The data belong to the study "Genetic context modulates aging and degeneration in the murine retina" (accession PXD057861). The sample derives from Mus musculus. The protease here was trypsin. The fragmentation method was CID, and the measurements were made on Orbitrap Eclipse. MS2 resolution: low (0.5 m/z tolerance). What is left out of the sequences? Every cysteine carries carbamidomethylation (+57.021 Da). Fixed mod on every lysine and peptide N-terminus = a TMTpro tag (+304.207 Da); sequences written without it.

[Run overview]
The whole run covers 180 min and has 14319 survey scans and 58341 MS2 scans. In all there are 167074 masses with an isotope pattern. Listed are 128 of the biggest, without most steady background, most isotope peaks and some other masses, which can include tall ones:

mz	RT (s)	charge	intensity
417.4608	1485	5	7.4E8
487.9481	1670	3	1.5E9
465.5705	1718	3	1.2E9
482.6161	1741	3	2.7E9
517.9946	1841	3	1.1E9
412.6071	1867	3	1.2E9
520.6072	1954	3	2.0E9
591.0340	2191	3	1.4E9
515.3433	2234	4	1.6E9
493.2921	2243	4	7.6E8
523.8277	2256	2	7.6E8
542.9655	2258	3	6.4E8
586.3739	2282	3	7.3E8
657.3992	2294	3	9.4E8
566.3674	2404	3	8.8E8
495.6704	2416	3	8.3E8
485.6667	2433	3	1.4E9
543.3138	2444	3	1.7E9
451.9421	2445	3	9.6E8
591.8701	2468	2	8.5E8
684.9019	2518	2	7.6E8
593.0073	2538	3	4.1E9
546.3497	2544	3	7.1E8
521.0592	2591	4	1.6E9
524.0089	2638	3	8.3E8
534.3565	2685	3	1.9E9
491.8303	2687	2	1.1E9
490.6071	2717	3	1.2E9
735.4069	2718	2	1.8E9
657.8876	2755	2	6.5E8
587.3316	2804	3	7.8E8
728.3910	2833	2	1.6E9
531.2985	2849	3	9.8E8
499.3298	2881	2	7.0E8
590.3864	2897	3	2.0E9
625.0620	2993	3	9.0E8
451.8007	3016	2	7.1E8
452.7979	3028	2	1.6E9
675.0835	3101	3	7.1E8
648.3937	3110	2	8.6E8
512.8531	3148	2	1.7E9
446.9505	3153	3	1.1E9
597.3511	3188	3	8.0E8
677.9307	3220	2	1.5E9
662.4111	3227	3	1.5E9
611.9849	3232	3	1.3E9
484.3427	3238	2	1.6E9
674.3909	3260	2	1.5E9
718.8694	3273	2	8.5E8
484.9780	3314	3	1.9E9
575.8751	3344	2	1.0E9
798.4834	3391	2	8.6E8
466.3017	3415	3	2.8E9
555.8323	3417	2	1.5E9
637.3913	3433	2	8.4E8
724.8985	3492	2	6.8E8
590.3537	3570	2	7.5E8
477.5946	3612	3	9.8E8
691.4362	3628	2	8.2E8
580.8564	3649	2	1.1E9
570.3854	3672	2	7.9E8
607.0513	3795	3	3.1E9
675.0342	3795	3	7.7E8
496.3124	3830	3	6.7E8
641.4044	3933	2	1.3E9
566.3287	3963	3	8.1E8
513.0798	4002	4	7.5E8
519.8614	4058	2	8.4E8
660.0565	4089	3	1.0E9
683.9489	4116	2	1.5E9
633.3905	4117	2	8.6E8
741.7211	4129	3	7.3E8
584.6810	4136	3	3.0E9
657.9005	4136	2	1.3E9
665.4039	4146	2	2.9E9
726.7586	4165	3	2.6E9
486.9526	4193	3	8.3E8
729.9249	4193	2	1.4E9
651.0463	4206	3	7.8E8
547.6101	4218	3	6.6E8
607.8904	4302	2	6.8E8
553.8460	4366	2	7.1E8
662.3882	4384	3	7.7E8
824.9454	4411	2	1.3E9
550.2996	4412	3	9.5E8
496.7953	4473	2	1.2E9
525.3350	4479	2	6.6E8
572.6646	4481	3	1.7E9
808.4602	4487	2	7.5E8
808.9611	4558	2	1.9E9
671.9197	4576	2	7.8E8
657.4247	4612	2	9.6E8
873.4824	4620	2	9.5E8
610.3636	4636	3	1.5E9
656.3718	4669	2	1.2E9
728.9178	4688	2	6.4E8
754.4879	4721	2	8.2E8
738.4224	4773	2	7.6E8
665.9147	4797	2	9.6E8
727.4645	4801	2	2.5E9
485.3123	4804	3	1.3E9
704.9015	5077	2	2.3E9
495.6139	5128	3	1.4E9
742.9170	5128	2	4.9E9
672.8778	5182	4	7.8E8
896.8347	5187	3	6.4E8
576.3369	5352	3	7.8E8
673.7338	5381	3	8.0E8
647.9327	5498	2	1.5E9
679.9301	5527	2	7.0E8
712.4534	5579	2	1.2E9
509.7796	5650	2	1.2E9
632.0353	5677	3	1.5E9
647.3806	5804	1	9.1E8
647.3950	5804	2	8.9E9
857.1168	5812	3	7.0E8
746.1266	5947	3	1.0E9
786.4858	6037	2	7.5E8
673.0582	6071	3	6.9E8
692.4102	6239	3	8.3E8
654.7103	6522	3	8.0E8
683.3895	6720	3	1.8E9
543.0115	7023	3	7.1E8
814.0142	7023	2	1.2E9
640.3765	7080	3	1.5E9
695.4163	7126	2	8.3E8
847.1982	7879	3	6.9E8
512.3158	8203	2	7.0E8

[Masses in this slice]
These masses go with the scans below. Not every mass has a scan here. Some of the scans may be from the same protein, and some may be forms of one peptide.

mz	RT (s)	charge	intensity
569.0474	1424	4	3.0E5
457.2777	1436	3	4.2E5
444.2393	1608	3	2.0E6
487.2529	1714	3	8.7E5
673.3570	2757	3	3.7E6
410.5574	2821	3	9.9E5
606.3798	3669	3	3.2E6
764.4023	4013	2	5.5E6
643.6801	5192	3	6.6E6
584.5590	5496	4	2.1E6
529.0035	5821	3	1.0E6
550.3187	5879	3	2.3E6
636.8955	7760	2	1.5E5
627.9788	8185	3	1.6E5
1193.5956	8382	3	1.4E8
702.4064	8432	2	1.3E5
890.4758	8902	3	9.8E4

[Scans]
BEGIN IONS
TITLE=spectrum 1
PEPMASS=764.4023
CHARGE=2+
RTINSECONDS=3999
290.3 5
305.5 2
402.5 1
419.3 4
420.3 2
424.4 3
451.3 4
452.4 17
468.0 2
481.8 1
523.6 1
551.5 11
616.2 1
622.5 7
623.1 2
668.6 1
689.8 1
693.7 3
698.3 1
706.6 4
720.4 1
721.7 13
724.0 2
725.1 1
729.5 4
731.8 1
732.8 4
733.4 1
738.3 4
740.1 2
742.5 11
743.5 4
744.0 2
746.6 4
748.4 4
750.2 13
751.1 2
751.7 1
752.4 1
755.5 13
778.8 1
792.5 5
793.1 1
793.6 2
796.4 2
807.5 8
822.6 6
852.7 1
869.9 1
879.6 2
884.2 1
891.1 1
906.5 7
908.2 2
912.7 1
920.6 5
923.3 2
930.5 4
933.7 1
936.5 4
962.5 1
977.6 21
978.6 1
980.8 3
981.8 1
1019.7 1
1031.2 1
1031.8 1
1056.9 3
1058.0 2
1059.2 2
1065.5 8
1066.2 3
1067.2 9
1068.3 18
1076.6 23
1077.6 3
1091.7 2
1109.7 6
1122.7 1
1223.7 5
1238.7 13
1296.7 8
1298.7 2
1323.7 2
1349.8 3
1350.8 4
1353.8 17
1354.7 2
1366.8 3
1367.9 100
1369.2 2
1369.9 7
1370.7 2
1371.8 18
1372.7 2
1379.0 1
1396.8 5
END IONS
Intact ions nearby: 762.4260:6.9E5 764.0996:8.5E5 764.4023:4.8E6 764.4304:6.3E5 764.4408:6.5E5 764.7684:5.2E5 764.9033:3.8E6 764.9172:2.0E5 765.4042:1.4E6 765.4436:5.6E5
Peak labels:
y2	290.3
y3	419.3
y7	807.5
y8	906.5
y9	977.6
y10	1076.6
b1	452.4
b2	551.5
b3	622.5
b4	721.7
b5	822.6
b8	1109.7
b9	1238.7
b10	1353.8
a1	424.4
precursor-H2O++	755.5
y3 M+1	420.3
y9 M+1	978.6
y10 M+1	1077.6
b10 M+1	1354.7
Possible peptides:
1) FVAVTGTEEDR (99%)

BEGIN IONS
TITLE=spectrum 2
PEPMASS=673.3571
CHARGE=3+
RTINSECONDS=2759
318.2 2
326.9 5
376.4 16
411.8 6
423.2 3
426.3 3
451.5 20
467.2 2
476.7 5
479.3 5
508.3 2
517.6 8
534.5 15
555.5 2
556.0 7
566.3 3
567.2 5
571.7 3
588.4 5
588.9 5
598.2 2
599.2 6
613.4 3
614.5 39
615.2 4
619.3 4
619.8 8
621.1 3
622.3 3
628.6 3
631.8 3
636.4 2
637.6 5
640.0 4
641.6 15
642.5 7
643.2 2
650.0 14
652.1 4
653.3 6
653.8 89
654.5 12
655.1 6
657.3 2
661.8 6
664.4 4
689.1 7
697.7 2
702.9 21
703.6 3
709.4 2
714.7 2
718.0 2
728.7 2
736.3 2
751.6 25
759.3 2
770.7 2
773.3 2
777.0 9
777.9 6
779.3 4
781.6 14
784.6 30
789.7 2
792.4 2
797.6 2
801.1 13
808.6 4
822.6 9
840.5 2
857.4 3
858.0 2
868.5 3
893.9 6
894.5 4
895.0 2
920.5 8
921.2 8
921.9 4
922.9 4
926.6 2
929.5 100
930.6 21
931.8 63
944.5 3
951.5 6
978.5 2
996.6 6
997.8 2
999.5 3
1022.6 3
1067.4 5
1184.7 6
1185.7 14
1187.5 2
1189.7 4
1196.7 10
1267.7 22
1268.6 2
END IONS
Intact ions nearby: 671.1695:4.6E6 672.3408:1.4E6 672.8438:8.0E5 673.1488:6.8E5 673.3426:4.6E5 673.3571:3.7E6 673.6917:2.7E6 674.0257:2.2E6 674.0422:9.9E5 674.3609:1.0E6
Peak labels:
y1	451.5
y2	614.5
y3	751.6
y3++	376.4
y4	822.6
y6	1022.6
b4	781.6
b5	868.5
b6	996.6
b7++	534.5
b8	1196.7
b9	1267.7
b10++	702.9
b3-NH3	636.4
b9 M+1	1268.6
Possible peptides:
1) FNSQSQAEAHYK (99%)

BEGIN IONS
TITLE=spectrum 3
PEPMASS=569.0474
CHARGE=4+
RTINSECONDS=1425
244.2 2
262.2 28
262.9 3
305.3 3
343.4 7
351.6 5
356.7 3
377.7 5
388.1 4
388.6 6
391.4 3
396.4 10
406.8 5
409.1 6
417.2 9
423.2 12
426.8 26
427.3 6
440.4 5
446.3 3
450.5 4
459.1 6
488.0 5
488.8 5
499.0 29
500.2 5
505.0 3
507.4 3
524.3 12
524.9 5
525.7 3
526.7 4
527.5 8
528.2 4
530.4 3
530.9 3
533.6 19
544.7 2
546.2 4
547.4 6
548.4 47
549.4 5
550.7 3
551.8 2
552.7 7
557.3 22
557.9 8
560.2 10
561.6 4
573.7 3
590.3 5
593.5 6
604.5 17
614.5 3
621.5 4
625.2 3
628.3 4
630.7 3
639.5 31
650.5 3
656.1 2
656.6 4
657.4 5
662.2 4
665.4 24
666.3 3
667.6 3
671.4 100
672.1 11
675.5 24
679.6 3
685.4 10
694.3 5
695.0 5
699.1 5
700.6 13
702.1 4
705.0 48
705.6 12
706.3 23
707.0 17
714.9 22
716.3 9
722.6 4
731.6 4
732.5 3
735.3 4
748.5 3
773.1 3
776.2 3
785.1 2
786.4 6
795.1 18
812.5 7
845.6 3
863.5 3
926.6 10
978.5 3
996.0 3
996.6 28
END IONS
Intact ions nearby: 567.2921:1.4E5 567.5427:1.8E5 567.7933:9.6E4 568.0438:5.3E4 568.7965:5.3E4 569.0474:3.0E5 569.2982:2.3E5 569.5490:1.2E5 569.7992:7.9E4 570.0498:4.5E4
Peak labels:
y2	262.2
y3	391.4
y5	604.5
y6	675.5
y7	812.5
y7++	406.8
y9	996.6
y9++	499.0
y10++	714.9
y11++	795.1
b2	548.4
b3	685.4
b4++	423.2
b5++	639.5
b12+++	671.4
b13+++	700.6
b2 M+1	549.4
Possible peptides:
1) QDHCKPSHAVNESR (99%)

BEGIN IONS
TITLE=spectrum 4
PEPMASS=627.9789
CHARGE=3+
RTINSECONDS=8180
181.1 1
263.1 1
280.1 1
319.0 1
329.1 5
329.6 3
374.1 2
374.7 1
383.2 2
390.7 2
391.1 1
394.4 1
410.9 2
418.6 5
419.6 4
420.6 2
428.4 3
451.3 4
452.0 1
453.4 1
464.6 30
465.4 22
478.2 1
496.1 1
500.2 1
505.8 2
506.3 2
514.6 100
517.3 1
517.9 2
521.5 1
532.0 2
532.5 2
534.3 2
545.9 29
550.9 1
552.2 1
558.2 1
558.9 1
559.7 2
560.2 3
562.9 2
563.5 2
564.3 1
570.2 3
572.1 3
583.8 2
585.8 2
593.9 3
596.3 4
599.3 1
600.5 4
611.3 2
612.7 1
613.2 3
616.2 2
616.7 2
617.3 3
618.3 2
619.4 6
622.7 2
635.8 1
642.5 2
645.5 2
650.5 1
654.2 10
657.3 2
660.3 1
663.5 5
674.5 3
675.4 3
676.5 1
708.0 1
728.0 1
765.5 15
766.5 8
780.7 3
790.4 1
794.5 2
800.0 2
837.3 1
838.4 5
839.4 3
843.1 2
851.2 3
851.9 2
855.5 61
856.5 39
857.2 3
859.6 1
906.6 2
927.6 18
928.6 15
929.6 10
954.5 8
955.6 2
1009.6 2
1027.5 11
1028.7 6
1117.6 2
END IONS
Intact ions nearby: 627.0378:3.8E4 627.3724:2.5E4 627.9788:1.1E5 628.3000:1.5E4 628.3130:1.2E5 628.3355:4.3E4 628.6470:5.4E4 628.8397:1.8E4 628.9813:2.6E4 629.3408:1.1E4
Peak labels:
y7	855.5
y8	954.5
b4	765.5
b6	1027.5
b6++	514.6
y7-NH3	838.4
b9-H2O++	654.2
b4 M+1	766.5
y7-NH3 M+1	839.4
y7 M+1	856.5
y8 M+1	955.6
b6 M+1	1028.7
Possible peptides:
1) FPSEYVPTVFDNY (99%)

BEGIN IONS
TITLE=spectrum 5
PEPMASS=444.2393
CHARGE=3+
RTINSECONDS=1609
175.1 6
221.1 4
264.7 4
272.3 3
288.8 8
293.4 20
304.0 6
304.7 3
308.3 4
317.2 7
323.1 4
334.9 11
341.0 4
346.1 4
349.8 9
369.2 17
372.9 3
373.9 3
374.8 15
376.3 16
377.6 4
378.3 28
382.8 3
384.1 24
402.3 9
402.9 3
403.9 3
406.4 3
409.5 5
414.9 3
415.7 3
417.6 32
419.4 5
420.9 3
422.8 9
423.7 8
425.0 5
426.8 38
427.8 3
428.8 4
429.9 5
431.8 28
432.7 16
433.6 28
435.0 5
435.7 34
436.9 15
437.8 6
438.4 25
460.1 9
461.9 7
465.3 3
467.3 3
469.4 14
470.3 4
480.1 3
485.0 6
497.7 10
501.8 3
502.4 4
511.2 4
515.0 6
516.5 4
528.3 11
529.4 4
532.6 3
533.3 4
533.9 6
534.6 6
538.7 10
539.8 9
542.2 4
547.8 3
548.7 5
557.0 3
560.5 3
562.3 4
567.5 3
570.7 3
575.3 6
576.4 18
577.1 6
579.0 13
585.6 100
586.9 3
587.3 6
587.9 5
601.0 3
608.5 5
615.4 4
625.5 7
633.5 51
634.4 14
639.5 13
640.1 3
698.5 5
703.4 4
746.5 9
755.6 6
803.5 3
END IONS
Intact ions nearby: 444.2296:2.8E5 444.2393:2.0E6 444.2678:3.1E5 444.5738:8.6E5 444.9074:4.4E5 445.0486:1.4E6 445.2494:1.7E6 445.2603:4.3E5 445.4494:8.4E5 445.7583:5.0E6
Peak labels:
y4	528.3
y5++	293.4
y6	698.5
y6++	349.8
y7++	378.3
b1	376.3
b3	576.4
b4	633.5
b5	746.5
b6	803.5
b6++	402.3
b9++	579.0
y9-H2O++	469.4
precursor-H2O+++	438.4
y4 M+1	529.4
b4 M+1	634.4
Possible peptides:
1) AAEGLGSHER (99%)

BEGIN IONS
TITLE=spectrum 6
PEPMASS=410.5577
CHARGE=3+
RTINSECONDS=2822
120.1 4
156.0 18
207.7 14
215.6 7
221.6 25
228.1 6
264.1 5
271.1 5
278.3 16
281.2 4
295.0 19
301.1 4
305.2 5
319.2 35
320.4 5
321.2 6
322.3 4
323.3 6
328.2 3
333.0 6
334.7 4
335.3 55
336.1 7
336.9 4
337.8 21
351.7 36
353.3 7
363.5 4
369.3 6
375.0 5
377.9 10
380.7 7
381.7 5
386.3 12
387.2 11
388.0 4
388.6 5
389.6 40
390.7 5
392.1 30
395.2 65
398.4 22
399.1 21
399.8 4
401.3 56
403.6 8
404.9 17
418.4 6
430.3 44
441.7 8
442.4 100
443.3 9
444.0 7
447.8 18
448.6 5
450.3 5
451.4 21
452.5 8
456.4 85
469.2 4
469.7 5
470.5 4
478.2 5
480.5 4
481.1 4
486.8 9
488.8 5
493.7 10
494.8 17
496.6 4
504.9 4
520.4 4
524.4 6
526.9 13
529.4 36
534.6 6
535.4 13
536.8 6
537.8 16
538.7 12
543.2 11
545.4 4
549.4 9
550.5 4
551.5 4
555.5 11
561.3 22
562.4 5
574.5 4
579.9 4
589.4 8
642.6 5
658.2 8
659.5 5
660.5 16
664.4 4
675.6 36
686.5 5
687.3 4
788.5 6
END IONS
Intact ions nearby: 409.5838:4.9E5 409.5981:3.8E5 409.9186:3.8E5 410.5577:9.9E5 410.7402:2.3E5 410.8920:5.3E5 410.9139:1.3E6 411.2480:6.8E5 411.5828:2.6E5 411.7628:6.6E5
Peak labels:
y1	156.0
y2	319.2
y4	561.3
y5	675.6
y6	788.5
b1	442.4
b1++	221.6
b2	555.5
b2++	278.3
b3++	335.3
b4++	392.1
b5++	456.4
b6++	537.8
precursor-H2O+++	404.9
b1 M+1	443.3
y4 M+1	562.4
Possible peptides:
1) HLNLEYH (98%)

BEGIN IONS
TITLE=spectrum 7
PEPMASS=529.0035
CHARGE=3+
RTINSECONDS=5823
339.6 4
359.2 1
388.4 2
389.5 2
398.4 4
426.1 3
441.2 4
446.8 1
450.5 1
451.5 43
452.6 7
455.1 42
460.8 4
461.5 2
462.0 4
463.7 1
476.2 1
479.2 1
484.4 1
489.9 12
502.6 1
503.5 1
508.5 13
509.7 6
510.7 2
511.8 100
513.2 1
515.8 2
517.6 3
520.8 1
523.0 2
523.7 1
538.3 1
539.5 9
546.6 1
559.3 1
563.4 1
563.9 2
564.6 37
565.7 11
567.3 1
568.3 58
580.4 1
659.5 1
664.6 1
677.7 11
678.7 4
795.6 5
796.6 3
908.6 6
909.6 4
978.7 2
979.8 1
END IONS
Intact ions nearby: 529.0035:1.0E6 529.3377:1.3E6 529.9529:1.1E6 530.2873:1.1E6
Peak labels:
y1	451.5
y2	564.6
y3	677.7
y3++	339.6
b5	795.6
b5++	398.4
b6	908.6
b6++	455.1
b7++	511.8
b8++	568.3
b5-H2O++	389.5
y2 M+1	565.7
y3 M+1	678.7
b5 M+1	796.6
b6 M+1	909.6
Possible peptides:
1) FGATNIILK (99%)

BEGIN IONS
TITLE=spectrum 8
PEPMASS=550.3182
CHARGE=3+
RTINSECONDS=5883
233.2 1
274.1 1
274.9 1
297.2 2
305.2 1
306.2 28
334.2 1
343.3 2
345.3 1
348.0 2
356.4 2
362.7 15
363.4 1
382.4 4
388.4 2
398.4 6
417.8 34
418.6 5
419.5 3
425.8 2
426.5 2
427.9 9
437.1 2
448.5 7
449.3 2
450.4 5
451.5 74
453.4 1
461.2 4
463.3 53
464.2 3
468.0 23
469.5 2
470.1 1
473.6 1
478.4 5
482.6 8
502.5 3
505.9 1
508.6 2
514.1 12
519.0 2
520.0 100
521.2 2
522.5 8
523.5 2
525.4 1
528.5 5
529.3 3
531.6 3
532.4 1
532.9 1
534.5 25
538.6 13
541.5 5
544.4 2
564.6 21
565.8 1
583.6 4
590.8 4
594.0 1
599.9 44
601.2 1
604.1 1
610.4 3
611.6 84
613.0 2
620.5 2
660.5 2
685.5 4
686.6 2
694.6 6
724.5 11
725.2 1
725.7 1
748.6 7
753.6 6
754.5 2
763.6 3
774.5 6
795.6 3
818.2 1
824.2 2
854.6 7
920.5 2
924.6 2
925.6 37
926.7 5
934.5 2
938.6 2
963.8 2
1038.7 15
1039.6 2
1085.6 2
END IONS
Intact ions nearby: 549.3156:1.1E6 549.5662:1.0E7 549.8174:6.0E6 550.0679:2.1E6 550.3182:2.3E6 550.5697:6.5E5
Peak labels:
y1	451.5
y2	611.6
y2++	306.2
y3	724.5
y3++	362.7
y4	795.6
y4++	398.4
y5++	478.4
b2	531.6
b3	694.6
b4	854.6
b4++	427.9
b5	925.6
b5++	463.3
b6	1038.7
b6++	520.0
b7++	599.9
b2 M+1	532.4
b5 M+1	926.7
b6 M+1	1039.6
Possible peptides:
1) LLYCALCK (99%)

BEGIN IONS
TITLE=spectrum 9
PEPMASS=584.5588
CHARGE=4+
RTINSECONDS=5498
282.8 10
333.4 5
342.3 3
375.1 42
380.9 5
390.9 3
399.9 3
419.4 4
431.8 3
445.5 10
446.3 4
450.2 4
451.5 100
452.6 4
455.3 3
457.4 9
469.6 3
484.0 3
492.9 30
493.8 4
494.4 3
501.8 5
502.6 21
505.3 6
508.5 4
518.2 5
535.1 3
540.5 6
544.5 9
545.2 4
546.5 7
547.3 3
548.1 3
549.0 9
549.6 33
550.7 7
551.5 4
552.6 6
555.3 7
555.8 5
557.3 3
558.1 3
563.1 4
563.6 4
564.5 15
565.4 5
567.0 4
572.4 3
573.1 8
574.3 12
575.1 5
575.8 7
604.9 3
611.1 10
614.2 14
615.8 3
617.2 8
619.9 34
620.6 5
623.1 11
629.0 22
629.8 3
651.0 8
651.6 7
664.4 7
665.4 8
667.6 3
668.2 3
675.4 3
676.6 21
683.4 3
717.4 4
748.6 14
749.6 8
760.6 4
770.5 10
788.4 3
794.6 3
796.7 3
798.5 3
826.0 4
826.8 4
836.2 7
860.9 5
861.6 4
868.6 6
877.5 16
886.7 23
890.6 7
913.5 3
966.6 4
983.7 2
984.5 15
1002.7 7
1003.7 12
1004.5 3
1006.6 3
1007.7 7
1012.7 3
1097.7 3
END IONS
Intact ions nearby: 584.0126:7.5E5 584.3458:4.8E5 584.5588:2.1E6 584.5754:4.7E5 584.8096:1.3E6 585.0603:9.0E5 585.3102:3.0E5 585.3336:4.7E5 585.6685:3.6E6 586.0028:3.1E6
Peak labels:
y1	451.5
y2	564.5
y2++	282.8
y8++	619.9
y9++	676.6
b1	419.4
b3	683.4
b4	798.5
b5	913.5
b5++	457.4
b6	984.5
b6++	492.9
b7	1097.7
b7++	549.6
b8++	614.2
b13++	886.7
y8-H2O++	611.1
b11-H2O++ or a4	770.5
y13++ or b13-H2O++	877.5
y1 M+1	452.6
Possible peptides:
1) NYTDDAIETDDLTIK (99%)

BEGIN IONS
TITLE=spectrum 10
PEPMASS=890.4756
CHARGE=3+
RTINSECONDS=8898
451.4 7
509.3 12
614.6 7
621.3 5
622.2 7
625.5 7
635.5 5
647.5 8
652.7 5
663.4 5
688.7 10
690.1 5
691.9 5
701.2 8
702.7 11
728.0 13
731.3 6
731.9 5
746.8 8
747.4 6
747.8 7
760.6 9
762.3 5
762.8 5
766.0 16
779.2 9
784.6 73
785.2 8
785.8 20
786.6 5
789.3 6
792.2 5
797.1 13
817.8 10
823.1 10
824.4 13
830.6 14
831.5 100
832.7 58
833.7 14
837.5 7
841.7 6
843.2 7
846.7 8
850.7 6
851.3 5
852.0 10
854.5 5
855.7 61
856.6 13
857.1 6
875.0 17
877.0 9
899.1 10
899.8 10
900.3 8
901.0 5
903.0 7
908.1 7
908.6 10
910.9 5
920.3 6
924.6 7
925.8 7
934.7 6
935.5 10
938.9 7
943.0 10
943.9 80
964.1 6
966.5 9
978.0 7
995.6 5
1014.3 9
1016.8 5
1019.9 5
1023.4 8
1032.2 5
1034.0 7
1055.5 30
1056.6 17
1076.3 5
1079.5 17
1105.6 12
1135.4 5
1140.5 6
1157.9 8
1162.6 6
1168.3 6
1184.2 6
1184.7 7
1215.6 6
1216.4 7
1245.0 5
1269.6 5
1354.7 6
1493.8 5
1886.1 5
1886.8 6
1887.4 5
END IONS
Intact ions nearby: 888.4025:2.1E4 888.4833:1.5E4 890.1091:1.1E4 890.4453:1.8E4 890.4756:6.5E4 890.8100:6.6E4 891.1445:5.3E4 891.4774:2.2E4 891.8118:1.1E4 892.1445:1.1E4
Peak labels:
y7	784.6
y8	855.7
y10	1055.5
b4	702.7
b5	831.5
b12++	728.0
b15++	908.1
b16	1886.1
b16++	943.9
b19++	1105.6
b15-H2O++	899.1
y8 M+1	856.6
y10 M+1	1056.6
Possible peptides:
1) ALNVEPDGTGLT[Dehydrated]CSLAPNILSQL (20%)
2) ALNVEPD[Dehydrated]GTGLTCSLAPNILSQL (10%)
3) ALNVEPDGT[Dehydrated]GLTCSLAPNILSQL (10%)
4) something unlisted (60%)
The doubt is over which residue is modified.

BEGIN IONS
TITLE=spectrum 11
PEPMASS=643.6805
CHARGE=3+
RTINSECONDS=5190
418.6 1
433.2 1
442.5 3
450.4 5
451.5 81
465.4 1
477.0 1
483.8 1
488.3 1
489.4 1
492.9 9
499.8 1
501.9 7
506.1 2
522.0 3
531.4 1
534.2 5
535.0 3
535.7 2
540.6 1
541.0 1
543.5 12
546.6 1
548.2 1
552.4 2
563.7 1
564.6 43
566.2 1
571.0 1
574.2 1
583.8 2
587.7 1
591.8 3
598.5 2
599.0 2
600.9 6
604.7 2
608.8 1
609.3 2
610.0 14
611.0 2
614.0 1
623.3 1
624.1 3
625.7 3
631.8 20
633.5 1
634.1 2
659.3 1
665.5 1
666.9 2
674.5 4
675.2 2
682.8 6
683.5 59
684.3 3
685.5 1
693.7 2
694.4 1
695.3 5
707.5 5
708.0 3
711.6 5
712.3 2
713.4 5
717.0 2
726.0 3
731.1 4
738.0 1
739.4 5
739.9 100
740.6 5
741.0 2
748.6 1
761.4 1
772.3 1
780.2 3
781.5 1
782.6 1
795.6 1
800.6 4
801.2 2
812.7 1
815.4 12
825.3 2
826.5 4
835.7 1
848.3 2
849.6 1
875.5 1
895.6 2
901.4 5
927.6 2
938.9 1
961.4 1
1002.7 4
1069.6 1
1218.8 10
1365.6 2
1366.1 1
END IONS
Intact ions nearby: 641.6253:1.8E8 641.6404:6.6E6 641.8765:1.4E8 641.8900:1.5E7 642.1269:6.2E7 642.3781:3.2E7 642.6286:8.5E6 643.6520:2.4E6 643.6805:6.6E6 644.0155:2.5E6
Peak labels:
y2	564.6
y3	711.6
y4	826.5
b4	713.4
b5	800.6
b6	901.4
b7	1002.7
b7++	501.9
b9	1218.8
b9++	610.0
b10	1365.6
b10++	683.5
b11++	739.9
b6-H2O++	442.5
b7-H2O++	492.9
b8-H2O++	543.5
b10-H2O++	674.5
b11-H2O++	731.1
y1 or b6++	451.5
Possible peptides:
1) MGGYSTTTDFIK (99%)

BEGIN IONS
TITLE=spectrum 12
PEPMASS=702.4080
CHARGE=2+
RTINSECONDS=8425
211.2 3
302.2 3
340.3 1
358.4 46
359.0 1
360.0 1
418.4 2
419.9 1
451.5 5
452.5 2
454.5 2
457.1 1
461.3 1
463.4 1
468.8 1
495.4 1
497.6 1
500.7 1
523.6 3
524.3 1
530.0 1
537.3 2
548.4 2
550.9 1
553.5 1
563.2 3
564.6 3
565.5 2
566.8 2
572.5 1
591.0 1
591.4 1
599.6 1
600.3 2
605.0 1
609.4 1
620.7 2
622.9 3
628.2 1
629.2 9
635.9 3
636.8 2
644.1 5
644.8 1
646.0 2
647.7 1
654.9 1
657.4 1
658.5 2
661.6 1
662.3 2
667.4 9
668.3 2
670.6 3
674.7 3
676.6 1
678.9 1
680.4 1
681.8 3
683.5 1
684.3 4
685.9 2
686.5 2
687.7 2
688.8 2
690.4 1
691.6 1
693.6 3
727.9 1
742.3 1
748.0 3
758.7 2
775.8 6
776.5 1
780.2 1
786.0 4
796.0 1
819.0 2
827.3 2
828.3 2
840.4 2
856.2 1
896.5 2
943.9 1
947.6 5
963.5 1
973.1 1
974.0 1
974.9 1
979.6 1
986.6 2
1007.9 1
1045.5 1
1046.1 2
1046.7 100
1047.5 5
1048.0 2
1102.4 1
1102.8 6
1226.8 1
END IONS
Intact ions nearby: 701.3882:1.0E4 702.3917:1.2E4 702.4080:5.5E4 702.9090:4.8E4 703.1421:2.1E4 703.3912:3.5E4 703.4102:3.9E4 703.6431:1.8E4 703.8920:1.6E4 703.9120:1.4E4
Peak labels:
y3	358.4
y6	629.2
b3	662.3
b4	775.8
b6	947.6
b7	1046.7
precursor-H2O++	693.6
Possible peptides:
1) IFPIGDVPLE (99%)

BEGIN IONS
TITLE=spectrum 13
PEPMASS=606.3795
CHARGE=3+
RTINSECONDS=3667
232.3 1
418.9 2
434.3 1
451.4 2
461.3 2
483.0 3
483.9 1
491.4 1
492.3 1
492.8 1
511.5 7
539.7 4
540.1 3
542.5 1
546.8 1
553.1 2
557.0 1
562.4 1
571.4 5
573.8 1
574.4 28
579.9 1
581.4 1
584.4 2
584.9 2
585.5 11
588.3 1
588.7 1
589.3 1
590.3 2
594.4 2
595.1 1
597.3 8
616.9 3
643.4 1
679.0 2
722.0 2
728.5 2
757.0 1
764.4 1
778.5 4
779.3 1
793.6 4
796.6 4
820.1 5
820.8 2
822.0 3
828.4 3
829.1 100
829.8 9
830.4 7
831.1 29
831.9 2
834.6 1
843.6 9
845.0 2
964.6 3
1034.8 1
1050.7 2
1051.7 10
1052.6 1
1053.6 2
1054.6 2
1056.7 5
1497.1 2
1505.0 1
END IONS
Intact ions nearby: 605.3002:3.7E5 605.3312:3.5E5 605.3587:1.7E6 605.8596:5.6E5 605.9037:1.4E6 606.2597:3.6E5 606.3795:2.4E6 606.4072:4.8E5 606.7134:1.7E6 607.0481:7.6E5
Peak labels:
y5	585.5
y7	796.6
y10++	679.0
b5++	511.5
b7++	616.9
b11++	822.0
b4-H2O	571.4
Possible peptides:
1) GVAGKPNPLLSR (90%)

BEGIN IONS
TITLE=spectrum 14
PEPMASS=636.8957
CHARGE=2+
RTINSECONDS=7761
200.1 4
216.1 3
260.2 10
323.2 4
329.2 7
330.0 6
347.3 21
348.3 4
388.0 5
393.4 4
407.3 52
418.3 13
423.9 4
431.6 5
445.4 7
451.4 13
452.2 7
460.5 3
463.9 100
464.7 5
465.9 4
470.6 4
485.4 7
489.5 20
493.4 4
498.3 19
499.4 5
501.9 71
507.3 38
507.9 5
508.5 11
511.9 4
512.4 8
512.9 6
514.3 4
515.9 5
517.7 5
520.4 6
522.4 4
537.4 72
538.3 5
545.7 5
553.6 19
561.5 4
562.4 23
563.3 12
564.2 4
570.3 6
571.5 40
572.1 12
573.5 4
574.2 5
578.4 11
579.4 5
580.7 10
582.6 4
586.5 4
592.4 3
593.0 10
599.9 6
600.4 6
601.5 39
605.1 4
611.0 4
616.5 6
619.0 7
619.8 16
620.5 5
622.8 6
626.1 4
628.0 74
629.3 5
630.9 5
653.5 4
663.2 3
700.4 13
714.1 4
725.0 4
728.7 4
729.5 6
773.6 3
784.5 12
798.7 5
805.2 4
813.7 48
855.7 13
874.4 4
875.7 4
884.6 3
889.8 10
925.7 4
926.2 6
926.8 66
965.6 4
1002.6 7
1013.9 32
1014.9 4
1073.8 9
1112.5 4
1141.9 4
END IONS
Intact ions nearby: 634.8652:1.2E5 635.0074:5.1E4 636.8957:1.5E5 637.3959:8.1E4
Peak labels:
y2	260.2
y3	347.3
y4	460.5
y5	573.5
y7	784.5
y8	855.7
b1	418.3
b2	489.5
b3	586.5
b4	700.4
b5	813.7
b6	926.8
b7	1013.9
b8	1141.9
precursor-H2O++	628.0
b7 M+1	1014.9
Possible peptides:
1) LAPNILSQL (99%)

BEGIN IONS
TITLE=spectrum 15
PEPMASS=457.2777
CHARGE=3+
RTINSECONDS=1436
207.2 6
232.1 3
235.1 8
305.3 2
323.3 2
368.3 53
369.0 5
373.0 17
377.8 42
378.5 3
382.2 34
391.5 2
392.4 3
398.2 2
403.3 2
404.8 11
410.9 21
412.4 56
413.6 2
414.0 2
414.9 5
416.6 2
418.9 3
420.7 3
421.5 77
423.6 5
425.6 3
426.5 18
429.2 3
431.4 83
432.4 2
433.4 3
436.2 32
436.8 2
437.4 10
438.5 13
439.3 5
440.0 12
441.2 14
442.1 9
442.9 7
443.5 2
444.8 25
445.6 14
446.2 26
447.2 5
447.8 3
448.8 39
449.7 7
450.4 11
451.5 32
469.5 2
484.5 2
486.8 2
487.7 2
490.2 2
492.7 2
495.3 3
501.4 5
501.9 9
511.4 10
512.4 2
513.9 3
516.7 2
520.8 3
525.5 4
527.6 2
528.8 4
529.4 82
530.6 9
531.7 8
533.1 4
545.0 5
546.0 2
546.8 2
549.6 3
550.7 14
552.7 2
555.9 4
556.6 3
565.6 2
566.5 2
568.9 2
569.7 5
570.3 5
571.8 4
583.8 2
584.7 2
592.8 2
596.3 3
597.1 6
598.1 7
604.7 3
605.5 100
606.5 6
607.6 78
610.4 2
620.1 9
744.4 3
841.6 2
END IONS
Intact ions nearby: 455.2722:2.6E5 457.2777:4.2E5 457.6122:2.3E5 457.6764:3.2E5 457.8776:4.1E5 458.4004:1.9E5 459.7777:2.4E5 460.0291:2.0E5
Peak labels:
y1	451.5
y2	550.7
y3	607.6
y4++	373.0
y5	841.6
y5++	421.5
b1	392.4
b2	529.4
b4++	382.2
b5++	410.9
b2-H2O	511.4
b2-H2O M+1	512.4
b2 M+1	530.6
Possible peptides:
1) SHPHGVK (98%)

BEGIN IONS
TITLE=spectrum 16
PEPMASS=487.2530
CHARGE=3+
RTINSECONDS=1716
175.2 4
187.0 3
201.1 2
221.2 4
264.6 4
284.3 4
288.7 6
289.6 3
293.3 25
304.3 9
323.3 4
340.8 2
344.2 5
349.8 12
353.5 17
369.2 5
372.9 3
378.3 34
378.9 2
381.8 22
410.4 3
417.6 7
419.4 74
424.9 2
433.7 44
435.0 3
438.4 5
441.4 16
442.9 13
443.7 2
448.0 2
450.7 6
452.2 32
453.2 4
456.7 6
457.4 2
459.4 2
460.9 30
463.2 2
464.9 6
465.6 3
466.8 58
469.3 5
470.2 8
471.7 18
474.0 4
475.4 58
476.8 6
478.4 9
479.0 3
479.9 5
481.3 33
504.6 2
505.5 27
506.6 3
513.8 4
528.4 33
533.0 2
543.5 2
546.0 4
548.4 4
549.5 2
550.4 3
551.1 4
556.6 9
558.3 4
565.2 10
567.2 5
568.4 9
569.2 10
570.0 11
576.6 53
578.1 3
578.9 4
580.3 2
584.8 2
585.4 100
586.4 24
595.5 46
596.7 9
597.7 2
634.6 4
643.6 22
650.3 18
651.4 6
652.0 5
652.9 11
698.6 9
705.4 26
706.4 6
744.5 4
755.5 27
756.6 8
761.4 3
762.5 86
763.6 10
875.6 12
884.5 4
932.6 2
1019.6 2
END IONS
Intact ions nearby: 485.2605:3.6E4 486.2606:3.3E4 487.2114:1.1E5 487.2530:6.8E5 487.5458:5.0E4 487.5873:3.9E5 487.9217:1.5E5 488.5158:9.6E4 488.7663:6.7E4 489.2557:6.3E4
Against scan 5, the neutral mass is about 129.04 Da heavier. Recurring here: that scan's y4, y5++, y6, y6++ and y7++. Shifted by that mass: that scan's b1 to 505.5 (b2 here), b3 to 705.4 (b4 here), b4 to 762.5 (b5 here), b5 to 875.6 (b6 here), b6 to 932.6 (b7 here).
Peak labels:
y1	175.2
y2	304.3
y3	441.4
y4	528.4
y5	585.4
y5++	293.3
y6	698.6
y6++	349.8
y7	755.5
y7++	378.3
y8	884.5
y8++	442.9
y9++	478.4
b2	505.5
b4	705.4
b4++	353.5
b5	762.5
b5++	381.8
b6	875.6
b7	932.6
b7++	466.8
b8	1019.6
b9++	578.9
b10++	643.6
y5-NH3	568.4
b5-H2O	744.5
b9-H2O++	570.0
precursor-H2O+++	481.3
b2 M+1	506.6
y5 M+1	586.4
b4 M+1	706.4
y7 M+1	756.6
b5 M+1	763.6
Possible peptides:
1) EAAEGLGSHER (99%)

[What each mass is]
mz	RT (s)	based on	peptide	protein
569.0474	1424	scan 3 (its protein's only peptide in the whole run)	QDHCKPSHAVNESR	Necab2 (rests on one peptide)
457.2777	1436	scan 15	SHPHGVK	Smap
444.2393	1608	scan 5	AAEGLGSHER	Capn2
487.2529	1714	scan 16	EAAEGLGSHER	Capn2
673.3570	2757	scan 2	FNSQSQAEAHYK	Znf385a
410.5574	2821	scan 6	HLNLEYH	Idh3b
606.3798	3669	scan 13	GVAGKPNPLLSR	Znf385a
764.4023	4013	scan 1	FVAVTGTEEDR	Nsfl1c
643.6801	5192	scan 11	MGGYSTTTDFIK	Idh3b
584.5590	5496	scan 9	NYTDDAIETDDLTIK	Psma7
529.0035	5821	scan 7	FGATNIILK	Lpgat1
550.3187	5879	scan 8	LLYCALCK	Znf385a
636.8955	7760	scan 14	LAPNILSQL	Prdx5
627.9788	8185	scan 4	FPSEYVPTVFDNY	Cdc42
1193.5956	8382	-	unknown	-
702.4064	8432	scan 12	IFPIGDVPLE	Lpgat1
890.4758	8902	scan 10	ALNVEPDGTGLT[Dehydrated]CSLAPNILSQL (only a guess)	Prdx5, if the peptide is right

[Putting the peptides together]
- Scans 2, 8 and 13: 3 peptides of Zinc finger protein 385A (Znf385a, Q8VD12). These scans cover residues 83-94, 200-207 and 288-299 of its 386 residues.
- Scans 5 and 16: 2 peptides of Calpain-2 catalytic subunit (Capn2, O08529). These scans cover residues 13-23 of its 700 residues.
- Scans 6 and 11: 2 peptides of Isocitrate dehydrogenase [NAD] subunit, mitochondrial (Idh3b, Q91VA7). These scans cover residues 334-340 and 362-373 of its 384 residues.
- Scans 7 and 12: 2 peptides of Acyl-CoA:lysophosphatidylglycerol acyltransferase 1 (Lpgat1, Q91YX5). These scans cover residues 215-223 and 286-295 of its 370 residues.